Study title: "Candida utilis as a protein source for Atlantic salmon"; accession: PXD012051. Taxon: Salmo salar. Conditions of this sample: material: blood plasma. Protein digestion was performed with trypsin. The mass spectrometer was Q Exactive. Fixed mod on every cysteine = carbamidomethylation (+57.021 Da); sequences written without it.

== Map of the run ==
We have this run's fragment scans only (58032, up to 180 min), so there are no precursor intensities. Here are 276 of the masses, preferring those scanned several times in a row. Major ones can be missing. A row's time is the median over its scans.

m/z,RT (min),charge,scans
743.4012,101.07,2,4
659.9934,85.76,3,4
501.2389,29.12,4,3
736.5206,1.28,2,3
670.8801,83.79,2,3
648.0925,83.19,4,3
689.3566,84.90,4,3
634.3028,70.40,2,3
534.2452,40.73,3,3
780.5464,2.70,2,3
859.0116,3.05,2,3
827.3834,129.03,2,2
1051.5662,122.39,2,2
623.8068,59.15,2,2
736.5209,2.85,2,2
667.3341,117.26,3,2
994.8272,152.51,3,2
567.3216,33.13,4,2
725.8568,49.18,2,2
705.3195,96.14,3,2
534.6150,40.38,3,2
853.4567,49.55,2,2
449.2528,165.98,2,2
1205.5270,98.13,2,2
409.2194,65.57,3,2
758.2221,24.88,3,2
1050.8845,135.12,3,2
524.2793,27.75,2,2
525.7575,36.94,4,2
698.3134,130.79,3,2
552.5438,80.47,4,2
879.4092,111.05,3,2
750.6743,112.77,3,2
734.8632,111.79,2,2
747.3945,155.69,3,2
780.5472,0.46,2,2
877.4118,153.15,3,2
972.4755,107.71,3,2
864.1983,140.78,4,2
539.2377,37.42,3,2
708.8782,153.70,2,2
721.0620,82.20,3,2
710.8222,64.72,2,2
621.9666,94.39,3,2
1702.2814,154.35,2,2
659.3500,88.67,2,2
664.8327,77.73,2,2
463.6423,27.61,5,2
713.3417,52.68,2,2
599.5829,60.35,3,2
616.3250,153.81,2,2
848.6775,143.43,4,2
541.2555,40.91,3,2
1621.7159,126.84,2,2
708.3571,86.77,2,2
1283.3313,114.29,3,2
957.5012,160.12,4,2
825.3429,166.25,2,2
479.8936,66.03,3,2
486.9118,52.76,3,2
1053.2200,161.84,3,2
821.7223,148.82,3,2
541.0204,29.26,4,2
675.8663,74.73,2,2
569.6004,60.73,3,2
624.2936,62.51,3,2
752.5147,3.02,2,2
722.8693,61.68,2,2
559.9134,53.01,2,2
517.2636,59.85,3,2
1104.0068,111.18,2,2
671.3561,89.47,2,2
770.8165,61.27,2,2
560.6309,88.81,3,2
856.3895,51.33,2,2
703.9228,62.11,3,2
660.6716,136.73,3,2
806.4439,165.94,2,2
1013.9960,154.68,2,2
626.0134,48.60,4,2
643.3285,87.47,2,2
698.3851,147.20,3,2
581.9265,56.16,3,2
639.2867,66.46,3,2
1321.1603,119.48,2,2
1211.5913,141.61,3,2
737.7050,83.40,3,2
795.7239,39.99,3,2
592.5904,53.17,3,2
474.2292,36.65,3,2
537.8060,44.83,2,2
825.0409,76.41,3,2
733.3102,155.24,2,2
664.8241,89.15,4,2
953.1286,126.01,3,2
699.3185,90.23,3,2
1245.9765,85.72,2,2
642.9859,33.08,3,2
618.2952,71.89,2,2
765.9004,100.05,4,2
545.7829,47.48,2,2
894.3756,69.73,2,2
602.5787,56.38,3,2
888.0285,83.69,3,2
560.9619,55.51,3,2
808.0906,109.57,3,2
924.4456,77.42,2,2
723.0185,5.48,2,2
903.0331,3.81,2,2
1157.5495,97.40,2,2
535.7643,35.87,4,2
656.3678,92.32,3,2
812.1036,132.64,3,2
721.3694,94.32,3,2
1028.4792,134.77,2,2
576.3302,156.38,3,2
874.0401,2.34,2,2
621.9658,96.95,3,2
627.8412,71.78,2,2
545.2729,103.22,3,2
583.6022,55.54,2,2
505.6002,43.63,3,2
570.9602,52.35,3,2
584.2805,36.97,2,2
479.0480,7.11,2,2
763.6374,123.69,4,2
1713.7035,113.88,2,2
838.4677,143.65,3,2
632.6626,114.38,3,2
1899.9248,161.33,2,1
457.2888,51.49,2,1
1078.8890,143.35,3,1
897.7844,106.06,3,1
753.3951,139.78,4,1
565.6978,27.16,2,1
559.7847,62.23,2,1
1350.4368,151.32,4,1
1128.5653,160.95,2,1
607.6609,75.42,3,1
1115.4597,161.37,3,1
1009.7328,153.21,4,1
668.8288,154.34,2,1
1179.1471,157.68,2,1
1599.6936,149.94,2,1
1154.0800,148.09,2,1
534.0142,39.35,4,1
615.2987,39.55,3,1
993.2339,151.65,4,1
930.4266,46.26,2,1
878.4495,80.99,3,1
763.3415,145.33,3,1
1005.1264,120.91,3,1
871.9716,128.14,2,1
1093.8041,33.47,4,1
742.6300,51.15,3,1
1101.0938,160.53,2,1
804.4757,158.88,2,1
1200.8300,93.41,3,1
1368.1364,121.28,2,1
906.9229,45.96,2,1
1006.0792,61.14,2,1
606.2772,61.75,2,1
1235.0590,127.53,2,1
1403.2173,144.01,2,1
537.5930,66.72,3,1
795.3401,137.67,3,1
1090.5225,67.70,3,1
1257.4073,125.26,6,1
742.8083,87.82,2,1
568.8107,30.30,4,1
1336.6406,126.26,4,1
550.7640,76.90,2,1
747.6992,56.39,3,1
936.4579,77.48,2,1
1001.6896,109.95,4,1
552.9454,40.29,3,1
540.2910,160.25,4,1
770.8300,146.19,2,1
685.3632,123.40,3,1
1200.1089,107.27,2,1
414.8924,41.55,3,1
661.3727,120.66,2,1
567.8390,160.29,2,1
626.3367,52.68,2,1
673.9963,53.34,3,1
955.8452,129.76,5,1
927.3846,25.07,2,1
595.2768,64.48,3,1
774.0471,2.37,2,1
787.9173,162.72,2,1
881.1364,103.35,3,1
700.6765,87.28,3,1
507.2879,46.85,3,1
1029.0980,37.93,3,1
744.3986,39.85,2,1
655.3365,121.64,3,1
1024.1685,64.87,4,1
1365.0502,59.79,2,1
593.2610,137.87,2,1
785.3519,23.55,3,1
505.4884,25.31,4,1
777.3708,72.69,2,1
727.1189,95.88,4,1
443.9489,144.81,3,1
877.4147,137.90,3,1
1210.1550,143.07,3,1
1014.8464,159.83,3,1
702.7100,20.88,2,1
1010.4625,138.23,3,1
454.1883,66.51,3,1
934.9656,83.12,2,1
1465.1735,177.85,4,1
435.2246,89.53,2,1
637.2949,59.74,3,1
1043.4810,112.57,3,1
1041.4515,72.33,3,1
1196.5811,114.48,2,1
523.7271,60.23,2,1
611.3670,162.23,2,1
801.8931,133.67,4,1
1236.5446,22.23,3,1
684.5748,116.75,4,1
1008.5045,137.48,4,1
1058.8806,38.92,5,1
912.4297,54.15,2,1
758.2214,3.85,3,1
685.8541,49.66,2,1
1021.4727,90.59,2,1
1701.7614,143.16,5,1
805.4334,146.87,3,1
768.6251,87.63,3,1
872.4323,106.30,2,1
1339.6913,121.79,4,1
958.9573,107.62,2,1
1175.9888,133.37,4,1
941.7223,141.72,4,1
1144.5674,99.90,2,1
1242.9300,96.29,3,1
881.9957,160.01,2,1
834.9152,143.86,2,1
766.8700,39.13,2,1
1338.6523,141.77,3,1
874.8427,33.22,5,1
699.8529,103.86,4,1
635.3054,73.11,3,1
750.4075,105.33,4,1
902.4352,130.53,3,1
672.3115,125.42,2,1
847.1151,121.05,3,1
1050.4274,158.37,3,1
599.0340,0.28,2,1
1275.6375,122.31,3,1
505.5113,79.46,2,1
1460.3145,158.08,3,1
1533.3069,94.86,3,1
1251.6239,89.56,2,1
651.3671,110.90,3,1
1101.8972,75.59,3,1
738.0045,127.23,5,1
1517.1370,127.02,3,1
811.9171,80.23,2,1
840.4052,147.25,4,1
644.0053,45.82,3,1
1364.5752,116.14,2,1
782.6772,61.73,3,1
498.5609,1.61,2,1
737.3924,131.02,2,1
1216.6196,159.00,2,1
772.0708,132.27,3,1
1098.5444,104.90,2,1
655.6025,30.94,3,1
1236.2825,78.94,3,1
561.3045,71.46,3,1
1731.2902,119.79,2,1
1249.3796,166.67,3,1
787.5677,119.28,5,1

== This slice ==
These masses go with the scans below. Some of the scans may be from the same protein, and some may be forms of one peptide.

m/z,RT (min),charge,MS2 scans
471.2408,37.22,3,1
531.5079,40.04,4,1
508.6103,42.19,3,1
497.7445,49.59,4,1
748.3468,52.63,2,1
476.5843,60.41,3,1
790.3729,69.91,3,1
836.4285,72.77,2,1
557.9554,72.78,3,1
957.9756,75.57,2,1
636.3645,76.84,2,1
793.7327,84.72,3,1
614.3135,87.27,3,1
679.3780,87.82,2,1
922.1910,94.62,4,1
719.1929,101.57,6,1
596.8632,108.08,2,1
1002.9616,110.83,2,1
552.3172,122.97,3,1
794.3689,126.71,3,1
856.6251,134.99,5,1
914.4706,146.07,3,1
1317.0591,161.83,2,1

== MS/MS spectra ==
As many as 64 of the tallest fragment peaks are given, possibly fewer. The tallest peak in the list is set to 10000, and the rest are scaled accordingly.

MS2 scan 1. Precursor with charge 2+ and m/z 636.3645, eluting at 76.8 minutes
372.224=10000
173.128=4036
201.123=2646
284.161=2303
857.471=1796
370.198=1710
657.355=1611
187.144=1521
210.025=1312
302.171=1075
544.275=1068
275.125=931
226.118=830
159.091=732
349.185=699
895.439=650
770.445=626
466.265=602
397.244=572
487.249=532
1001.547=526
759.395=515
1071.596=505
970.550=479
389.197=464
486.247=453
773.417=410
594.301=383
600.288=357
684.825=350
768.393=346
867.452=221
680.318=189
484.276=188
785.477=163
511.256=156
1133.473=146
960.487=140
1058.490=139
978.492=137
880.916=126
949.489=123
Candidate sequences:
1) TVTLSIIGDPGAK: 99%
Source protein: LOW QUALITY PROTEIN: complement C3 (LOC106586139, A0A1S3PMF1)
Peak annotations:
* 173.128 = a2
* 201.123 = b2
* 226.118 = int PGA
* 284.161 = b3-H2O
* 302.171 = b3
* 372.224 = y4
* 397.244 = b4-H2O
* 484.276 = b5-H2O
* 487.249 = y5
* 544.275 = y6
* 657.355 = y7
* 770.445 = y8
* 785.477 = b8
* 857.471 = y9
* 970.550 = y10
* 1071.596 = y11

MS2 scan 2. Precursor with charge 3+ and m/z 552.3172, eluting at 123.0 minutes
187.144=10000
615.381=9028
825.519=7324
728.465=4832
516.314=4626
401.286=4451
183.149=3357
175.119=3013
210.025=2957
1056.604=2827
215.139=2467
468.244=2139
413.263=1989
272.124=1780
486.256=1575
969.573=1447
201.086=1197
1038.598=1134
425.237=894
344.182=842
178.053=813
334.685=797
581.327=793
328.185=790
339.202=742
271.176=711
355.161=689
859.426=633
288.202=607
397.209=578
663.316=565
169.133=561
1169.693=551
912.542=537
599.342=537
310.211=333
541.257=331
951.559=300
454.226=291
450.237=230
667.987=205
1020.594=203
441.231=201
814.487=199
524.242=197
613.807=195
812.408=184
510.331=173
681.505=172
Candidate sequences:
1) TIEAAISGSPLVDLLR: 99%
Source protein: LOW QUALITY PROTEIN: complement C3 (LOC106586139, A0A1S3PMF1)
Peak annotations:
* 175.119 = y1
* 187.144 = a2
* 201.086 = int EA
* 215.139 = b2
* 271.176 = y2-NH3
* 272.124 = int EAA
* 288.202 = y2
* 310.211 = int PLV
* 328.185 = int LVD
* 344.182 = b3
* 397.209 = b4-H2O
* 401.286 = y3
* 413.263 = y7++
* 425.237 = int PLVD
* 468.244 = b5-H2O
* 486.256 = b5
* 516.314 = y4
* 581.327 = b6-H2O
* 599.342 = b6
* 615.381 = y5
* 728.465 = y6
* 812.408 = b9-H2O
* 825.519 = y7
* 912.542 = y8
* 951.559 = y9-H2O
* 969.573 = y9
* 1038.598 = y10-H2O
* 1056.604 = y10
* 1169.693 = y11

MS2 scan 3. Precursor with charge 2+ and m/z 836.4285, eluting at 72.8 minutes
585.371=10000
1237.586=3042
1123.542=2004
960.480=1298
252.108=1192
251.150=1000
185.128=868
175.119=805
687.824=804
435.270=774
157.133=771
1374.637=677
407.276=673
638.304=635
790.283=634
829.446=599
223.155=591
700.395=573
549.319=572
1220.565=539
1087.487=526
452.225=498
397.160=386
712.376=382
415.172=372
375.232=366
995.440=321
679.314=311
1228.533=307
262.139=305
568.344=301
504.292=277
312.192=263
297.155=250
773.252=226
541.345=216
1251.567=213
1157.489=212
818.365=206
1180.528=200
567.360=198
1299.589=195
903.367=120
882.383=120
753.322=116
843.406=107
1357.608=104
Candidate sequences:
1) AILHNYMEDPITVR: 99%
Source protein: LOW QUALITY PROTEIN: complement C3 (LOC106586139, A0A1S3PMF1)
Peak annotations:
* 157.133 = a2
* 175.119 = y1
* 185.128 = b2
* 223.155 = int LH-CO
* 251.150 = int LH
* 252.108 = int HN
* 312.192 = int PIT
* 375.232 = y3
* 407.276 = a4
* 415.172 = int HNY
* 435.270 = b4
* 549.319 = b5
* 567.360 = y5-H2O
* 568.344 = y5-NH3
* 585.371 = y5
* 679.314 = y11-NH3++
* 687.824 = y11++
* 700.395 = y6
* 712.376 = b6
* 829.446 = y7
* 843.406 = b7
* 960.480 = y8
* 1087.487 = b9
* 1123.542 = y9
* 1220.565 = y10-NH3
* 1237.586 = y10
* 1357.608 = y11-NH3
* 1374.637 = y11

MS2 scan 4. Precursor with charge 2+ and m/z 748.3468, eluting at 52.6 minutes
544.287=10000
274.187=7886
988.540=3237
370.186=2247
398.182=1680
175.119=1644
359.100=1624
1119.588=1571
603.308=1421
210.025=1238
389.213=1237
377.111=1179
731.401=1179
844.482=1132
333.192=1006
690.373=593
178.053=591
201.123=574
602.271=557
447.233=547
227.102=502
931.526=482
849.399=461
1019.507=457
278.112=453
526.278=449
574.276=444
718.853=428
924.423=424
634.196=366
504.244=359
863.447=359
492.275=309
Candidate sequences:
1) DTCMGSLKVDDVR: 99%
Source protein: LOW QUALITY PROTEIN: complement C3 (LOC106586139, A0A1S3PMF1)
Peak annotations:
* 175.119 = y1
* 201.123 = int SL
* 274.187 = y2
* 359.100 = b3-H2O
* 377.111 = b3
* 389.213 = y3
* 504.244 = y4
* 603.308 = y5
* 634.196 = b6-H2O
* 731.401 = y6
* 844.482 = y7
* 931.526 = y8
* 988.540 = y9
* 1119.588 = y10

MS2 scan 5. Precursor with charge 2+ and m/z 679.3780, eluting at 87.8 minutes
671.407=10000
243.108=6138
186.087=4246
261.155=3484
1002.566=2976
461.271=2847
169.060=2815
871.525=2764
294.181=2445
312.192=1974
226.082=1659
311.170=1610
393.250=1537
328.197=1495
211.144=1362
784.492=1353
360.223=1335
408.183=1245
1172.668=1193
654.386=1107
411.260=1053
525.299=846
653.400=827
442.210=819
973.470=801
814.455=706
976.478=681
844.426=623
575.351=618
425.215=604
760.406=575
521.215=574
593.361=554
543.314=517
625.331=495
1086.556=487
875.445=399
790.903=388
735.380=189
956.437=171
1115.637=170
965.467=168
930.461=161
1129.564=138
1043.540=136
Candidate sequences:
1) GQGLMSLPLTVNK: 99%
Source protein: LOW QUALITY PROTEIN: complement C3 (LOC106586139, A0A1S3PMF1)
Peak annotations:
* 169.060 = b2-NH3
* 186.087 = b2
* 211.144 = int LP
* 226.082 = b3-NH3
* 243.108 = b3
* 261.155 = y2
* 294.181 = int PLT-H2O
* 312.192 = int PLT
* 360.223 = y3
* 411.260 = int SLPL
* 461.271 = y4
* 525.299 = int PLTVN
* 653.400 = y6-H2O
* 654.386 = y6-NH3
* 671.407 = y6
* 784.492 = y7
* 871.525 = y8
* 1002.566 = y9
* 1115.637 = y10
* 1172.668 = y11

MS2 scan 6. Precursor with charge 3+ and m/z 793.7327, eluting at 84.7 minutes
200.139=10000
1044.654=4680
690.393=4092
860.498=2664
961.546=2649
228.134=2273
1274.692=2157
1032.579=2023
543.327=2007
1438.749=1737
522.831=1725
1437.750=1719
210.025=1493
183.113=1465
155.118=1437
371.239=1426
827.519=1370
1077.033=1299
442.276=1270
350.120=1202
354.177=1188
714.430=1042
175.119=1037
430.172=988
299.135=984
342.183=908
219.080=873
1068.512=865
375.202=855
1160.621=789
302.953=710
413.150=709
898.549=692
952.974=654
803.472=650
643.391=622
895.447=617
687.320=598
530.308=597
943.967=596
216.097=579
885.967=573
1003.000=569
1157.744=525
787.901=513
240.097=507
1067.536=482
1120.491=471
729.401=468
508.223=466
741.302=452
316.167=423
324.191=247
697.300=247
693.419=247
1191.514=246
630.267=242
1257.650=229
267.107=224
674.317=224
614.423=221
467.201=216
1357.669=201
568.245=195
Candidate sequences:
1) NIFTNTGGHYNQATGIFTAPVR: 99%
Source protein: Complement C1q-like protein 2 (LOC106568124, A0A1S3LRM2)
Peak annotations:
* 175.119 = y1
* 200.139 = a2
* 216.097 = int TN
* 228.134 = b2
* 371.239 = y3
* 375.202 = b3
* 442.276 = y4
* 543.327 = y5
* 674.317 = b12++
* 690.393 = y6
* 787.901 = y14++
* 803.472 = y7
* 860.498 = y8
* 895.447 = y17++
* 943.967 = y18-NH3++
* 961.546 = y9
* 1003.000 = y19++
* 1032.579 = y10
* 1067.536 = y20-H2O++
* 1160.621 = y11
* 1257.650 = y12-NH3
* 1274.692 = y12
* 1437.750 = y13
* 1438.749 = y13 13C
Likely also present: SNPMLPPHVVLAIAK [z=2] - b3 299.135, b4 430.172, y6 614.423, y10 1044.654, y11 1157.744

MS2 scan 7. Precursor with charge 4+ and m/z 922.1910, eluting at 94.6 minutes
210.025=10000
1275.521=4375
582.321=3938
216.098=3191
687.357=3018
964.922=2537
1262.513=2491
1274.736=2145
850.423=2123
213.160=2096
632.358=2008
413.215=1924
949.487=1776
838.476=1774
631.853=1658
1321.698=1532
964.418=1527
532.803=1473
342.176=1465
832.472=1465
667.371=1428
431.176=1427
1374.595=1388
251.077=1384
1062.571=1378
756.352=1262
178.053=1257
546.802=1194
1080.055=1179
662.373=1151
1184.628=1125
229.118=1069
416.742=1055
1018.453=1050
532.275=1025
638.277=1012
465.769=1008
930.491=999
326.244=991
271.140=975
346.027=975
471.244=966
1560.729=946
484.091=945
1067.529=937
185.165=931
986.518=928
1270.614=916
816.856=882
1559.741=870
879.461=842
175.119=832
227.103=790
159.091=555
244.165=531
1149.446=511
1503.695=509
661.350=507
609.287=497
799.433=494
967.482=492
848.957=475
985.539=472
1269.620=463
Candidate sequences:
1) IPEGPDFFDEDYTGNQYVYLHAQFPSHKLEK selected as M+1: 90%
Source protein: LOW QUALITY PROTEIN: complement C3 (LOC106586139, A0A1S3PMF1)
Peak annotations:
* 609.287 = b6
* 661.350 = y11++
* 756.352 = b7
* 799.433 = y13++
* 838.476 = y7
* 848.957 = y14++
* 930.491 = y15++
* 985.539 = y8
* 1018.453 = b9
* 1080.055 = y18++
* 1184.628 = y10
* 1262.513 = b11
* 1269.620 = y21++
* 1321.698 = y11

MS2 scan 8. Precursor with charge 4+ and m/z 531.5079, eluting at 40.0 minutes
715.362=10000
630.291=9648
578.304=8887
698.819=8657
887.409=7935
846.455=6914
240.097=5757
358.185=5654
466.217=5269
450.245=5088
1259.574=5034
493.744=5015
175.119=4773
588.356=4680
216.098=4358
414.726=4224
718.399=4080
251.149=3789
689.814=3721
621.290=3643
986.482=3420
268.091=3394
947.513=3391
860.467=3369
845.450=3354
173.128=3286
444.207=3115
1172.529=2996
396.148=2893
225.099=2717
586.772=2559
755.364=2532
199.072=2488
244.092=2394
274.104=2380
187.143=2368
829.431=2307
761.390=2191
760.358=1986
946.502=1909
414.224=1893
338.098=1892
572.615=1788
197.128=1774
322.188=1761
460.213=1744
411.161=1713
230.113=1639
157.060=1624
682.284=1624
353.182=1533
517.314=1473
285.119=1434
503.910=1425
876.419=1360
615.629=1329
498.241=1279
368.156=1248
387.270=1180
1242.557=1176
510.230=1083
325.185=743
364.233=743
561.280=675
Candidate sequences:
1) NEQQIIHSGEVGDHQQFR selected as M+1: 98%
Source protein: Complement C1q-like protein 2 (LOC106568124, A0A1S3LRM2)
Peak annotations:
* 175.119 = y1
* 216.098 = a2
* 225.099 = int HS
* 244.092 = b2
* 251.149 = int IH
* 274.104 = int SGE
* 322.188 = y2
* 358.185 = y5++
* 364.233 = int IIH
* 411.161 = int HSGE
* 444.207 = y7++
* 450.245 = y3
* 466.217 = y12+++
* 493.744 = y8++
* 503.910 = y13+++
* 561.280 = y4-NH3
* 578.304 = y4
* 586.772 = y10++
* 621.290 = y11-H2O++
* 630.291 = y11++
* 689.814 = y12-H2O++
* 698.819 = y12++
* 715.362 = y5
* 755.364 = y13++
* 887.409 = y7
* 986.482 = y8
* 1242.557 = y11-NH3
* 1259.574 = y11

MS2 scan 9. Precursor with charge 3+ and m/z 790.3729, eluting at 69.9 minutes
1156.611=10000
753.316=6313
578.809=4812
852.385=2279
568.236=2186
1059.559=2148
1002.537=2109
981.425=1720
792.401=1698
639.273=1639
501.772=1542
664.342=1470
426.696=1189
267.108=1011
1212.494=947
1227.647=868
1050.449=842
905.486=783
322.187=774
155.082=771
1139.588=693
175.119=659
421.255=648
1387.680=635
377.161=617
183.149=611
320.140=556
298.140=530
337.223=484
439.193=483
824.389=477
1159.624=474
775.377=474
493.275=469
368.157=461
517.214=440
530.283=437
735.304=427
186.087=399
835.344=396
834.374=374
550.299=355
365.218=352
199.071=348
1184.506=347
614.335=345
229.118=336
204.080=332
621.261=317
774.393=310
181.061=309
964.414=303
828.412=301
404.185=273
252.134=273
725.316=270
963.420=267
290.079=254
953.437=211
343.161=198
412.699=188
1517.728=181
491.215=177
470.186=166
Candidate sequences:
1) HETAEANVECAPGPLQNEVFR selected as M+1: 90%
Source protein: Kininogen-1 (LOC106613935, A0A1S3T6N2)
Peak annotations:
* 155.082 = int PG
* 175.119 = y1
* 186.087 = int AN
* 229.118 = int VE
* 252.134 = int PGP
* 267.108 = b2
* 290.079 = int EC
* 320.140 = b6++
* 322.187 = y2
* 343.161 = int NVE
* 365.218 = int PGPL
* 368.157 = b3
* 377.161 = b7++
* 421.255 = y3
* 426.696 = b8++
* 439.193 = b4
* 491.215 = b9++
* 493.275 = int PGPLQ
* 501.772 = y8++
* 530.283 = y9++
* 550.299 = y4
* 568.236 = b5
* 578.809 = y10++
* 621.261 = b6-H2O
* 639.273 = b6
* 664.342 = y5
* 725.316 = a7
* 735.304 = b7-H2O
* 753.316 = b7
* 774.393 = y6-H2O
* 775.377 = y6-NH3
* 792.401 = y6
* 824.389 = a8
* 834.374 = b8-H2O
* 852.385 = b8
* 905.486 = y7
* 953.437 = a9
* 963.420 = b9-H2O
* 964.414 = b9-H2O 13C
* 981.425 = b9
* 1002.537 = y8
* 1059.559 = y9
* 1139.588 = y10-NH3
* 1156.611 = y10
* 1184.506 = a11
* 1212.494 = b11
* 1227.647 = y11
* 1387.680 = y12

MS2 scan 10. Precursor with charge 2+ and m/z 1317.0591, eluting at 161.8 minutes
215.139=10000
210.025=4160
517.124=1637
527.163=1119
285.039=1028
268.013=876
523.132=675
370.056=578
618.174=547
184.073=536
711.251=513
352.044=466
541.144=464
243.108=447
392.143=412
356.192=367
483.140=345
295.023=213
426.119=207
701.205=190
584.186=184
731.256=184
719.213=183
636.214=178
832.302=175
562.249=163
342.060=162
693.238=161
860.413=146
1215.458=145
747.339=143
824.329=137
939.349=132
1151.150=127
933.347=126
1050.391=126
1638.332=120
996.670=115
Candidate sequences: unknown

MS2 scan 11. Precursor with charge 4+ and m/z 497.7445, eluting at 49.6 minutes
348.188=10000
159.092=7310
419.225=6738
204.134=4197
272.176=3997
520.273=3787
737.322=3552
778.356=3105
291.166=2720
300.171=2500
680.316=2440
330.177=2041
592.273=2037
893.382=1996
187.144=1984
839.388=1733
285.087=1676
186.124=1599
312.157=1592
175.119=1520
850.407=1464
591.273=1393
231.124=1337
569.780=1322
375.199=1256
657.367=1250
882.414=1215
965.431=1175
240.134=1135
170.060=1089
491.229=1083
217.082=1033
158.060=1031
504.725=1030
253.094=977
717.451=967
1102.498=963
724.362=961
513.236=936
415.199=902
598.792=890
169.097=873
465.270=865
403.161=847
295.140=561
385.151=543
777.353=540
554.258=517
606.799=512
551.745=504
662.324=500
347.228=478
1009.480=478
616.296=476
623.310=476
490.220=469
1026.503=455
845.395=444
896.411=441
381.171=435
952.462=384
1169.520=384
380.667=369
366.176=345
Candidate sequences:
1) IWDTIEKHDIGCTAGSGK: 99%
Source protein: LOW QUALITY PROTEIN: complement C3 (LOC106586139, A0A1S3PMF1)
Peak annotations:
* 159.092 = immonium W
* 186.124 = y2-H2O
* 204.134 = y2
* 217.082 = int DT
* 253.094 = int HD
* 272.176 = a2
* 291.166 = y3
* 300.171 = b2
* 330.177 = y4-H2O
* 348.188 = y4
* 366.176 = int HDI
* 385.151 = int WDT-H2O
* 403.161 = int WDT
* 415.199 = b3
* 419.225 = y5
* 520.273 = y6
* 551.745 = y11++
* 569.780 = b9++
* 606.799 = y12-H2O++
* 737.322 = y8
* 850.407 = y9
* 965.431 = y10
* 1102.498 = y11

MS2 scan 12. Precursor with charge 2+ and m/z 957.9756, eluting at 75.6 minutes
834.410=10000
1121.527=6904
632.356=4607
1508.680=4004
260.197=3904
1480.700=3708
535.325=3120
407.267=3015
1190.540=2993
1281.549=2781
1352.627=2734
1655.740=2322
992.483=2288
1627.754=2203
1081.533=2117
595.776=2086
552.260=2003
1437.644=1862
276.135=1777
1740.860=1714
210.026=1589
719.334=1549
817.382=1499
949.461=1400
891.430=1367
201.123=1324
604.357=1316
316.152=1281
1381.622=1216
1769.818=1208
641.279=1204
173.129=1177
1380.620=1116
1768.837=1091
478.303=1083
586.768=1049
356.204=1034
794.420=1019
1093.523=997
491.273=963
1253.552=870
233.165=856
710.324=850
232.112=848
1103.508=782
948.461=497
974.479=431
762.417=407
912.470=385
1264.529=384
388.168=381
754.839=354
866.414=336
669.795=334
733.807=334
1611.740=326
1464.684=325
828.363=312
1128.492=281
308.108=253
Candidate sequences:
1) RAQYISDGTECVGAFLK: 99%
Source protein: LOW QUALITY PROTEIN: complement C3 (LOC106586139, A0A1S3PMF1)
Peak annotations:
* 173.129 = int IS-CO
* 201.123 = int IS
* 260.197 = y2
* 276.135 = int GAF
* 316.152 = int ISD
* 356.204 = b3
* 388.168 = int CVGA
* 407.267 = y3
* 478.303 = y4
* 535.325 = y5
* 552.260 = b10-H2O++
* 604.357 = a5
* 632.356 = b5
* 641.279 = b11++
* 710.324 = b13-H2O++
* 719.334 = b13++
* 754.839 = b14++
* 794.420 = y7
* 817.382 = b7-NH3
* 834.410 = b7
* 891.430 = b8
* 949.461 = precursor-NH3++
* 974.479 = b9-H2O
* 992.483 = b9
* 1081.533 = y10
* 1093.523 = a10
* 1103.508 = b10-H2O
* 1121.527 = b10
* 1253.552 = a11
* 1264.529 = b11-NH3
* 1281.549 = b11
* 1352.627 = a12
* 1380.620 = b12
* 1381.622 = b12 13C
* 1437.644 = b13
* 1508.680 = b14
* 1627.754 = a15
* 1655.740 = b15
* 1768.837 = b16

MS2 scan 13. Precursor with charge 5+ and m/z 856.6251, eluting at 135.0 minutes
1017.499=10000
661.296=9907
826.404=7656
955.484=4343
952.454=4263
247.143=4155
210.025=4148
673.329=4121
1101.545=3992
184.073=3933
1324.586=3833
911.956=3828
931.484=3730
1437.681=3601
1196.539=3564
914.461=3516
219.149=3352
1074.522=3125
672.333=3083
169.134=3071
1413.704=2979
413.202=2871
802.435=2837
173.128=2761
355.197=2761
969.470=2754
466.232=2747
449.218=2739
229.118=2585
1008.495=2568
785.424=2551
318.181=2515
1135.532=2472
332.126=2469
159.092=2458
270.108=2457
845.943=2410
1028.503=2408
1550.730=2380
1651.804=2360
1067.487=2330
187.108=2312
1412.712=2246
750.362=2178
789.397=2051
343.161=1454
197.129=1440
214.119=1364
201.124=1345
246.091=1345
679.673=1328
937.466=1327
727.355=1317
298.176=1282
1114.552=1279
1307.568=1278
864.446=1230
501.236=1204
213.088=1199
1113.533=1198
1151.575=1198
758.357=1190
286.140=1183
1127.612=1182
Candidate sequences:
1) VFALNSGLEPVTDSINVEIMNPDGITLLQEDYKPDNGMK selected as M+2: 70%
2) VFALNSGLEPVTDSIN[Deamidated]VEIMNPDGITLLQEDYKPDNGMK selected as M+1: 20%
Deamidation and a 13C precursor both add about 1 Da.
Source protein: LOW QUALITY PROTEIN: complement C3 (LOC106586139, A0A1S3PMF1)
Peak annotations (top candidate):
* 169.134 = int PV-CO
* 173.128 = int VT-CO
* 197.129 = int PV
* 201.124 = int VT
* 213.088 = int PD
* 214.119 = int NV
* 219.149 = a2
* 229.118 = int VE
* 246.091 = int MN
* 247.143 = b2
* 270.108 = int PDG
* 286.140 = int DGI
* 298.176 = int PVT
* 318.181 = b3
* 343.161 = int NVE
* 413.202 = int PVTD
* 449.218 = y4
* 661.296 = y6
* 672.333 = b7-NH3
* 785.424 = b8-NH3
* 789.397 = y7
* 802.435 = b8
* 826.404 = y14++
* 914.461 = b9-NH3
* 931.484 = b9
* 952.454 = y8
* 1008.495 = y18-H2O++
* 1017.499 = y18++
* 1067.487 = y9
* 1074.522 = y19++
* 1127.612 = b11
* 1196.539 = y10
* 1307.568 = y11-NH3
* 1324.586 = y11
* 1412.712 = b14-H2O
* 1413.704 = b14-NH3
* 1437.681 = y12
* 1550.730 = y13
* 1651.804 = y14

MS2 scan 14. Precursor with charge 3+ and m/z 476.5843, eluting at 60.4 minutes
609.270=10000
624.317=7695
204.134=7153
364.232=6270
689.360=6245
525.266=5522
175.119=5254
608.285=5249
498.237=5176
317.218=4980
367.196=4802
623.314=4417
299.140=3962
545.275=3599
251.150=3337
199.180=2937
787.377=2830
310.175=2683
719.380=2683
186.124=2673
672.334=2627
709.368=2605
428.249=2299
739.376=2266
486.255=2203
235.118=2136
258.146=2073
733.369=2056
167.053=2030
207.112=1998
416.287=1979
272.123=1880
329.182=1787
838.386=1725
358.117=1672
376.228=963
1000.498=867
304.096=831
Candidate sequences:
1) KEAVNFIQMGYK: 99%
Source protein: LOW QUALITY PROTEIN: complement C3 (LOC106586139, A0A1S3PMF1)
Peak annotations:
* 258.146 = b2
* 310.175 = y2
* 329.182 = b3
* 367.196 = y3
* 428.249 = b4
* 498.237 = y4
* 525.266 = b5-NH3
* 609.270 = y5-NH3
* 672.334 = b6-NH3
* 689.360 = b6
* 739.376 = y6
* 1000.498 = y8

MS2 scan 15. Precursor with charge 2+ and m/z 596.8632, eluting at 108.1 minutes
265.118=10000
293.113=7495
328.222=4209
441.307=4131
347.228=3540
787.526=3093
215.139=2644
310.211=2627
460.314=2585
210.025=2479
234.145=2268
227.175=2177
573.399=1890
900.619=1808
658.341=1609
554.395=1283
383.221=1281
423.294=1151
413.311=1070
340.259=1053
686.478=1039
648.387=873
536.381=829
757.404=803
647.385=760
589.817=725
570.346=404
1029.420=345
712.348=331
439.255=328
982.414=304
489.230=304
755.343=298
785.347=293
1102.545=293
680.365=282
Candidate sequences:
1) YEITILILSK: 99%
Source protein: LOW QUALITY PROTEIN: complement C3 (LOC106586139, A0A1S3PMF1)
Peak annotations:
* 215.139 = int IT
* 227.175 = int IL
* 234.145 = y2
* 265.118 = a2
* 293.113 = b2
* 310.211 = int ITI-H2O
* 328.222 = int ITI
* 340.259 = int ILI
* 347.228 = y3
* 441.307 = int ITIL
* 460.314 = y4
* 489.230 = b4-H2O
* 573.399 = y5
* 686.478 = y6
* 787.526 = y7
* 900.619 = y8

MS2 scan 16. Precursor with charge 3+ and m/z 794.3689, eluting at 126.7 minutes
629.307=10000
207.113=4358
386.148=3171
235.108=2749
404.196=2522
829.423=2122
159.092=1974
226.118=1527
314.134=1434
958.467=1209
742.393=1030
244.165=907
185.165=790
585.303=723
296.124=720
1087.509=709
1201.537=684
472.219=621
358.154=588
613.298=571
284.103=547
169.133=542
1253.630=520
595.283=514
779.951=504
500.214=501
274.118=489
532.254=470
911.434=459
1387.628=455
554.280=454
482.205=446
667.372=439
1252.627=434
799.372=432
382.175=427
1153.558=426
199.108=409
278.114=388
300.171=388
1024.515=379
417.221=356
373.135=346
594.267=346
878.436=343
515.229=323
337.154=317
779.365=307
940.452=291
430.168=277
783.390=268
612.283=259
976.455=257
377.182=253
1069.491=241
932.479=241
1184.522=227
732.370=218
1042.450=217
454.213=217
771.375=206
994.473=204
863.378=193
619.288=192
Candidate sequences:
1) SFFPESWLWNEESLPQCPK: 99%
Source protein: LOW QUALITY PROTEIN: complement C3 (LOC106586139, A0A1S3PMF1)
Peak annotations:
* 159.092 = immonium W
* 207.113 = a2
* 226.118 = int PQ
* 235.108 = b2
* 244.165 = y2
* 274.118 = int SW
* 296.124 = int PES-H2O
* 300.171 = int WL
* 314.134 = int PES
* 373.135 = int NEE
* 382.175 = b3
* 386.148 = int PQC
* 404.196 = y3
* 500.214 = int PESW
* 515.229 = y4-NH3
* 532.254 = y4
* 612.283 = y5-NH3
* 613.298 = int PESWL
* 629.307 = y5
* 742.393 = y6
* 799.372 = int PESWLW
* 829.423 = y7
* 863.378 = b7-H2O
* 940.452 = y8-H2O
* 958.467 = y8
* 976.455 = b8-H2O
* 994.473 = b8
* 1069.491 = y9-H2O
* 1087.509 = y9
* 1184.522 = y10-NH3
* 1387.628 = y11

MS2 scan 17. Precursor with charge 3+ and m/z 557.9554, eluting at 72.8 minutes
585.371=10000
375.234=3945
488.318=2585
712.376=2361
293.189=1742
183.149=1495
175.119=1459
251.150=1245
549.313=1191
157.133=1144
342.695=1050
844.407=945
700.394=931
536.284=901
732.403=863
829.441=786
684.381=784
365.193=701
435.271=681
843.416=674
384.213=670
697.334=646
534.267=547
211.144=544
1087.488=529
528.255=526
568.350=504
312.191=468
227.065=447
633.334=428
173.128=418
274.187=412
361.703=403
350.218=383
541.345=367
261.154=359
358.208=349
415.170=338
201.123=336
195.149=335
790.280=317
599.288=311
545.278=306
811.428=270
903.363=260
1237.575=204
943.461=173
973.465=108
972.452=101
The same neutral mass as scan 3, in a different charge state and at about the same time. Recurring here: that scan's b7, b9, y1, y3, y5, y6, y7 and y10.
Candidate sequences:
1) AILHNYMEDPITVR: 99%
Source protein: LOW QUALITY PROTEIN: complement C3 (LOC106586139, A0A1S3PMF1)
Peak annotations:
* 157.133 = a2
* 173.128 = int TV-CO
* 175.119 = y1
* 183.149 = int PI-CO
* 201.123 = int TV
* 211.144 = int PI
* 251.150 = int LH
* 274.187 = y2
* 293.189 = y5++
* 312.191 = int PIT
* 358.208 = y3-NH3
* 365.193 = int LHN
* 375.234 = y3
* 415.170 = int HNY
* 435.271 = b4
* 488.318 = y4
* 528.255 = int LHNY
* 549.313 = b5
* 568.350 = y5-NH3
* 585.371 = y5
* 684.381 = a6
* 700.394 = y6
* 712.376 = b6
* 811.428 = y7-H2O
* 829.441 = y7
* 843.416 = b7
* 943.461 = y8-NH3
* 972.452 = b8
* 1087.488 = b9
* 1237.575 = y10

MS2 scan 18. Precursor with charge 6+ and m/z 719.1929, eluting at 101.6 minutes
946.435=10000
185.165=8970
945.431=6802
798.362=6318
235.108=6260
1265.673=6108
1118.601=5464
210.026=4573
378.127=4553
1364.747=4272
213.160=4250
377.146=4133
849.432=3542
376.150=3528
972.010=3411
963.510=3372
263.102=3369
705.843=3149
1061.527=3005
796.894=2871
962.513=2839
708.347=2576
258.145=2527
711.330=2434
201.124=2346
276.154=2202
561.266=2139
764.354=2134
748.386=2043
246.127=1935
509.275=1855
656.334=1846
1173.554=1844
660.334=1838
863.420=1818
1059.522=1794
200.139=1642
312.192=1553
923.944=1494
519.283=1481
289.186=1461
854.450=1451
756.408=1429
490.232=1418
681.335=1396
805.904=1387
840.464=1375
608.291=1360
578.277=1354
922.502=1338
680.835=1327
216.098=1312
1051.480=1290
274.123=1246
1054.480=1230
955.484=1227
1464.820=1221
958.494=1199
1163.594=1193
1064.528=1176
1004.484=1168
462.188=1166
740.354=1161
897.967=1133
Candidate sequences:
1) TPLYFKPGMPYDISVYVTNPDDSPAKDIDVEALHKDEK selected as M+2: 85%
Source protein: LOW QUALITY PROTEIN: complement C3 (LOC106586139, A0A1S3PMF1)
Peak annotations:
* 258.145 = y2-H2O
* 276.154 = y2
* 312.192 = b3
* 519.283 = y4
* 656.334 = y5
* 705.843 = b12++
* 796.894 = b14-H2O++
* 805.904 = b14++
* 840.464 = y7
* 854.450 = y15++
* 897.967 = y16++
* 955.484 = y17++
* 1004.484 = y18-NH3++
* 1059.522 = y28+++
* 1061.527 = y19++

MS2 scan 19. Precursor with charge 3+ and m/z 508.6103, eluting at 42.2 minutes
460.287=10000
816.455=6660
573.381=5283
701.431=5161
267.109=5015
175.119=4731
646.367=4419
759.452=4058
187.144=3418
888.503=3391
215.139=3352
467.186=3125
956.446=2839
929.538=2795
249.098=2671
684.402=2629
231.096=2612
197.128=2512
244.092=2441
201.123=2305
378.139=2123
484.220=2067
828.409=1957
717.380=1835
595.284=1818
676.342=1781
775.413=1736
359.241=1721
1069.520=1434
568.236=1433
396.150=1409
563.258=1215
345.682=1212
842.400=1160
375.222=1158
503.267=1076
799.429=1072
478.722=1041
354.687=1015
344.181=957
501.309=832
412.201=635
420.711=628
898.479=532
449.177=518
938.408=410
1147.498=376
Candidate sequences:
1) HEEAKIDQLTLAR: 99%
Source protein: LOW QUALITY PROTEIN: complement C3 (LOC106586139, A0A1S3PMF1)
Peak annotations:
* 175.119 = y1
* 187.144 = int LT-CO
* 197.128 = int LT-H2O
* 215.139 = int LT
* 244.092 = int DQ
* 249.098 = b2-H2O
* 267.109 = b2
* 345.682 = b6-H2O++
* 354.687 = b6++
* 359.241 = y3
* 378.139 = b3-H2O
* 396.150 = b3
* 412.201 = b7++
* 449.177 = b4-H2O
* 460.287 = y4
* 467.186 = b4
* 595.284 = b5
* 684.402 = y6-NH3
* 701.431 = y6
* 799.429 = y7-NH3
* 816.455 = y7
* 929.538 = y8

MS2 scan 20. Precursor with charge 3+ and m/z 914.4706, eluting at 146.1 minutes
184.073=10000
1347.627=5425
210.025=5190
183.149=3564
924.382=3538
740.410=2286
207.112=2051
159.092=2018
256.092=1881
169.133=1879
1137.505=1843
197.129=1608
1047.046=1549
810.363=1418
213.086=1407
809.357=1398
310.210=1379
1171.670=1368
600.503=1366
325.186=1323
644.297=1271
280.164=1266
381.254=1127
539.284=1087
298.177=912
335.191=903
Candidate sequences:
1) DSAPVTTILDPLVAPLNVDWCQTSK selected as M+1: 60%
Source protein: thiopurine S-methyltransferase (TPMT, B5XCX0), if the peptide is right
Peak annotations:
* 159.092 = y3-H2O++
* 256.092 = b3-H2O
* 280.164 = int PVT-H2O
* 298.177 = int PVT
* 310.210 = int PLV
* 325.186 = int PLN
* 335.191 = y3
* 809.357 = y6
* 810.363 = y6 13C
* 924.382 = y7
* 1137.505 = y9
* 1347.627 = y11

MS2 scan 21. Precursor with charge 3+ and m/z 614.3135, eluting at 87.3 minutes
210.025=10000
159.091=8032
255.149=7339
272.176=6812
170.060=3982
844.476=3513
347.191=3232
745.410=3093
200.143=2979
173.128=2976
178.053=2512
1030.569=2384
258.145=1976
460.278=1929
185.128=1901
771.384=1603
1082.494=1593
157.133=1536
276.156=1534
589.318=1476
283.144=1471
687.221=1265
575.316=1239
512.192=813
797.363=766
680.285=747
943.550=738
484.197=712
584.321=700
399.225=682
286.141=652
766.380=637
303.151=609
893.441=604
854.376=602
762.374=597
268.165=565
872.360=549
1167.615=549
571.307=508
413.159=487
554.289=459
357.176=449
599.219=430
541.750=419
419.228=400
Candidate sequences:
1) WLADMGHSVVGVEIAEK: 99%
Source protein: thiopurine S-methyltransferase (TPMT, B5XCX0)
Peak annotations:
* 157.133 = int LA-CO
* 159.091 = immonium W
* 185.128 = int LA
* 258.145 = y2-H2O
* 272.176 = a2
* 276.156 = y2
* 286.141 = int GVE
* 347.191 = y3
* 399.225 = int GVEI
* 413.159 = int MGHS
* 460.278 = y4
* 571.307 = y5-H2O
* 575.316 = y11-H2O++
* 584.321 = y11++
* 589.318 = y5
* 745.410 = y7
* 762.374 = y15-H2O++
* 771.384 = y15++
* 844.476 = y8
* 943.550 = y9
* 1030.569 = y10
* 1167.615 = y11

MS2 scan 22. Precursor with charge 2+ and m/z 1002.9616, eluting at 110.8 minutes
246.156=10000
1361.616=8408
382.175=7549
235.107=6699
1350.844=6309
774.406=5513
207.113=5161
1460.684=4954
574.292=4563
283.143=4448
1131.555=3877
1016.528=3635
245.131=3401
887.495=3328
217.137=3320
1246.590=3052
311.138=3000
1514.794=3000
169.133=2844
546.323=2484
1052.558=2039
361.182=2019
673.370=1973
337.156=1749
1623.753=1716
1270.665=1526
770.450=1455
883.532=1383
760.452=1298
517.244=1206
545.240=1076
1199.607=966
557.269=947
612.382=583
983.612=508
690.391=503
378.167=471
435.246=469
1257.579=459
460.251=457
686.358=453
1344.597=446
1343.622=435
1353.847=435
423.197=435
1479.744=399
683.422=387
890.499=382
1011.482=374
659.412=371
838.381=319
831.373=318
Candidate sequences:
1) SFFYVDDDELTVNVDAR: 99%
Source protein: LOW QUALITY PROTEIN: complement C3 (LOC106586139, A0A1S3PMF1)
Peak annotations:
* 207.113 = a2
* 235.107 = b2
* 246.156 = y2
* 283.143 = int FY-CO
* 311.138 = int FY
* 361.182 = y3
* 378.167 = int YVD
* 382.175 = b3
* 435.246 = y8-H2O++
* 460.251 = y4
* 517.244 = a4
* 545.240 = b4
* 557.269 = y5-NH3
* 574.292 = y5
* 673.370 = y6
* 774.406 = y7
* 887.495 = y8
* 1016.528 = y9
* 1131.555 = y10
* 1246.590 = y11
* 1344.597 = y12-NH3
* 1361.616 = y12
* 1460.684 = y13
* 1623.753 = y14

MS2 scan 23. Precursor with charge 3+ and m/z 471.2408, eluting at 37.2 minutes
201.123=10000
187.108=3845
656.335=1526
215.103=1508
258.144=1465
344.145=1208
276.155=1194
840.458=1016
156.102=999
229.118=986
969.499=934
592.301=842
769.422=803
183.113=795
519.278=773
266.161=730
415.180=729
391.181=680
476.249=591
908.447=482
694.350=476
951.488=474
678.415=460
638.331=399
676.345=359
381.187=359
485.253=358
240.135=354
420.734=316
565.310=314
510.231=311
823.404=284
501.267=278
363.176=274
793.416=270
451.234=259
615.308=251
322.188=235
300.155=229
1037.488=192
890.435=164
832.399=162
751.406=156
Candidate sequences:
1) DIDVEALHKDEK: 99%
Source protein: LOW QUALITY PROTEIN: complement C3 (LOC106586139, A0A1S3PMF1)
Peak annotations:
* 187.108 = int DV-CO
* 201.123 = a2
* 215.103 = int DV
* 229.118 = b2
* 258.144 = y2-H2O
* 266.161 = int HK
* 276.155 = y2
* 300.155 = int VEA
* 322.188 = int ALH
* 344.145 = b3
* 381.187 = int HKD
* 391.181 = y3
* 415.180 = int DVEA
* 420.734 = y7++
* 476.249 = y8-H2O++
* 485.253 = y8++
* 501.267 = y4-H2O
* 510.231 = int HKDE
* 519.278 = y4
* 592.301 = y10++
* 638.331 = y5-H2O
* 656.335 = y5
* 751.406 = y6-H2O
* 769.422 = y6
* 840.458 = y7
* 951.488 = y8-H2O
* 969.499 = y8

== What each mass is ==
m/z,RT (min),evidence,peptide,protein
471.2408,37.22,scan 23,DIDVEALHKDEK,LOW QUALITY PROTEIN: complement C3 (A0A1S3PMF1)
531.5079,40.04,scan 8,NEQQIIHSGEVGDHQQFR selected as M+1,Complement C1q-like protein 2 (A0A1S3LRM2)
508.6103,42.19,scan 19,HEEAKIDQLTLAR,LOW QUALITY PROTEIN: complement C3 (A0A1S3PMF1)
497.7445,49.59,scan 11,IWDTIEKHDIGCTAGSGK,LOW QUALITY PROTEIN: complement C3 (A0A1S3PMF1)
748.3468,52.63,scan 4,DTCMGSLKVDDVR,LOW QUALITY PROTEIN: complement C3 (A0A1S3PMF1)
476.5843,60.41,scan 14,KEAVNFIQMGYK,LOW QUALITY PROTEIN: complement C3 (A0A1S3PMF1)
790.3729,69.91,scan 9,HETAEANVECAPGPLQNEVFR selected as M+1,Kininogen-1 (A0A1S3T6N2)
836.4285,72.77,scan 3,AILHNYMEDPITVR,LOW QUALITY PROTEIN: complement C3 (A0A1S3PMF1)
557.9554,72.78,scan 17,AILHNYMEDPITVR,LOW QUALITY PROTEIN: complement C3 (A0A1S3PMF1)
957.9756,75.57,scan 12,RAQYISDGTECVGAFLK,LOW QUALITY PROTEIN: complement C3 (A0A1S3PMF1)
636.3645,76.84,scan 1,TVTLSIIGDPGAK,LOW QUALITY PROTEIN: complement C3 (A0A1S3PMF1)
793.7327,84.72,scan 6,NIFTNTGGHYNQATGIFTAPVR,Complement C1q-like protein 2 (A0A1S3LRM2)
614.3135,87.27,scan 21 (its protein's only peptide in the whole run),WLADMGHSVVGVEIAEK,TPMT (rests on one peptide)
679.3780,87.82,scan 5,GQGLMSLPLTVNK,LOW QUALITY PROTEIN: complement C3 (A0A1S3PMF1)
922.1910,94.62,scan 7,IPEGPDFFDEDYTGNQYVYLHAQFPSHKLEK selected as M+1,LOW QUALITY PROTEIN: complement C3 (A0A1S3PMF1)
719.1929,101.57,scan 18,TPLYFKPGMPYDISVYVTNPDDSPAKDIDVEALHKDEK selected as M+2,LOW QUALITY PROTEIN: complement C3 (A0A1S3PMF1)
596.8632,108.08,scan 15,YEITILILSK,LOW QUALITY PROTEIN: complement C3 (A0A1S3PMF1)
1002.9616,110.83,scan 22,SFFYVDDDELTVNVDAR,LOW QUALITY PROTEIN: complement C3 (A0A1S3PMF1)
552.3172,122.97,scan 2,TIEAAISGSPLVDLLR,LOW QUALITY PROTEIN: complement C3 (A0A1S3PMF1)
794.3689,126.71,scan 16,SFFPESWLWNEESLPQCPK,LOW QUALITY PROTEIN: complement C3 (A0A1S3PMF1)
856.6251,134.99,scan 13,VFALNSGLEPVTDSINVEIMNPDGITLLQEDYKPDNGMK selected as M+2 (uncertain),LOW QUALITY PROTEIN: complement C3 (A0A1S3PMF1)
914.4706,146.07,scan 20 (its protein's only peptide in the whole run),DSAPVTTILDPLVAPLNVDWCQTSK selected as M+1 (uncertain),"TPMT, if the peptide is right (rests on one peptide)"
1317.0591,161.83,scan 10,no label,-

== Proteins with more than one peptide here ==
- Scans 1, 2, 3, 4, 5, 7, 11, 12, 13, 14, 15, 16, 17, 18, 19, 22 and 23: 16 peptides of LOW QUALITY PROTEIN: complement C3 (LOC106586139, A0A1S3PMF1). These scans cover residues 90-120, 150-188, 240-256, 356-393, 485-494, 508-520, 550-562, 572-584, 608-625, 699-715, 724-736, 754-772, 838-851, 976-991 and 1029-1040 of its 1649 residues.
- Scans 6 and 8: 2 peptides of Complement C1q-like protein 2 (LOC106568124, A0A1S3LRM2). These scans cover residues 160-181 and 206-223 of its 267 residues.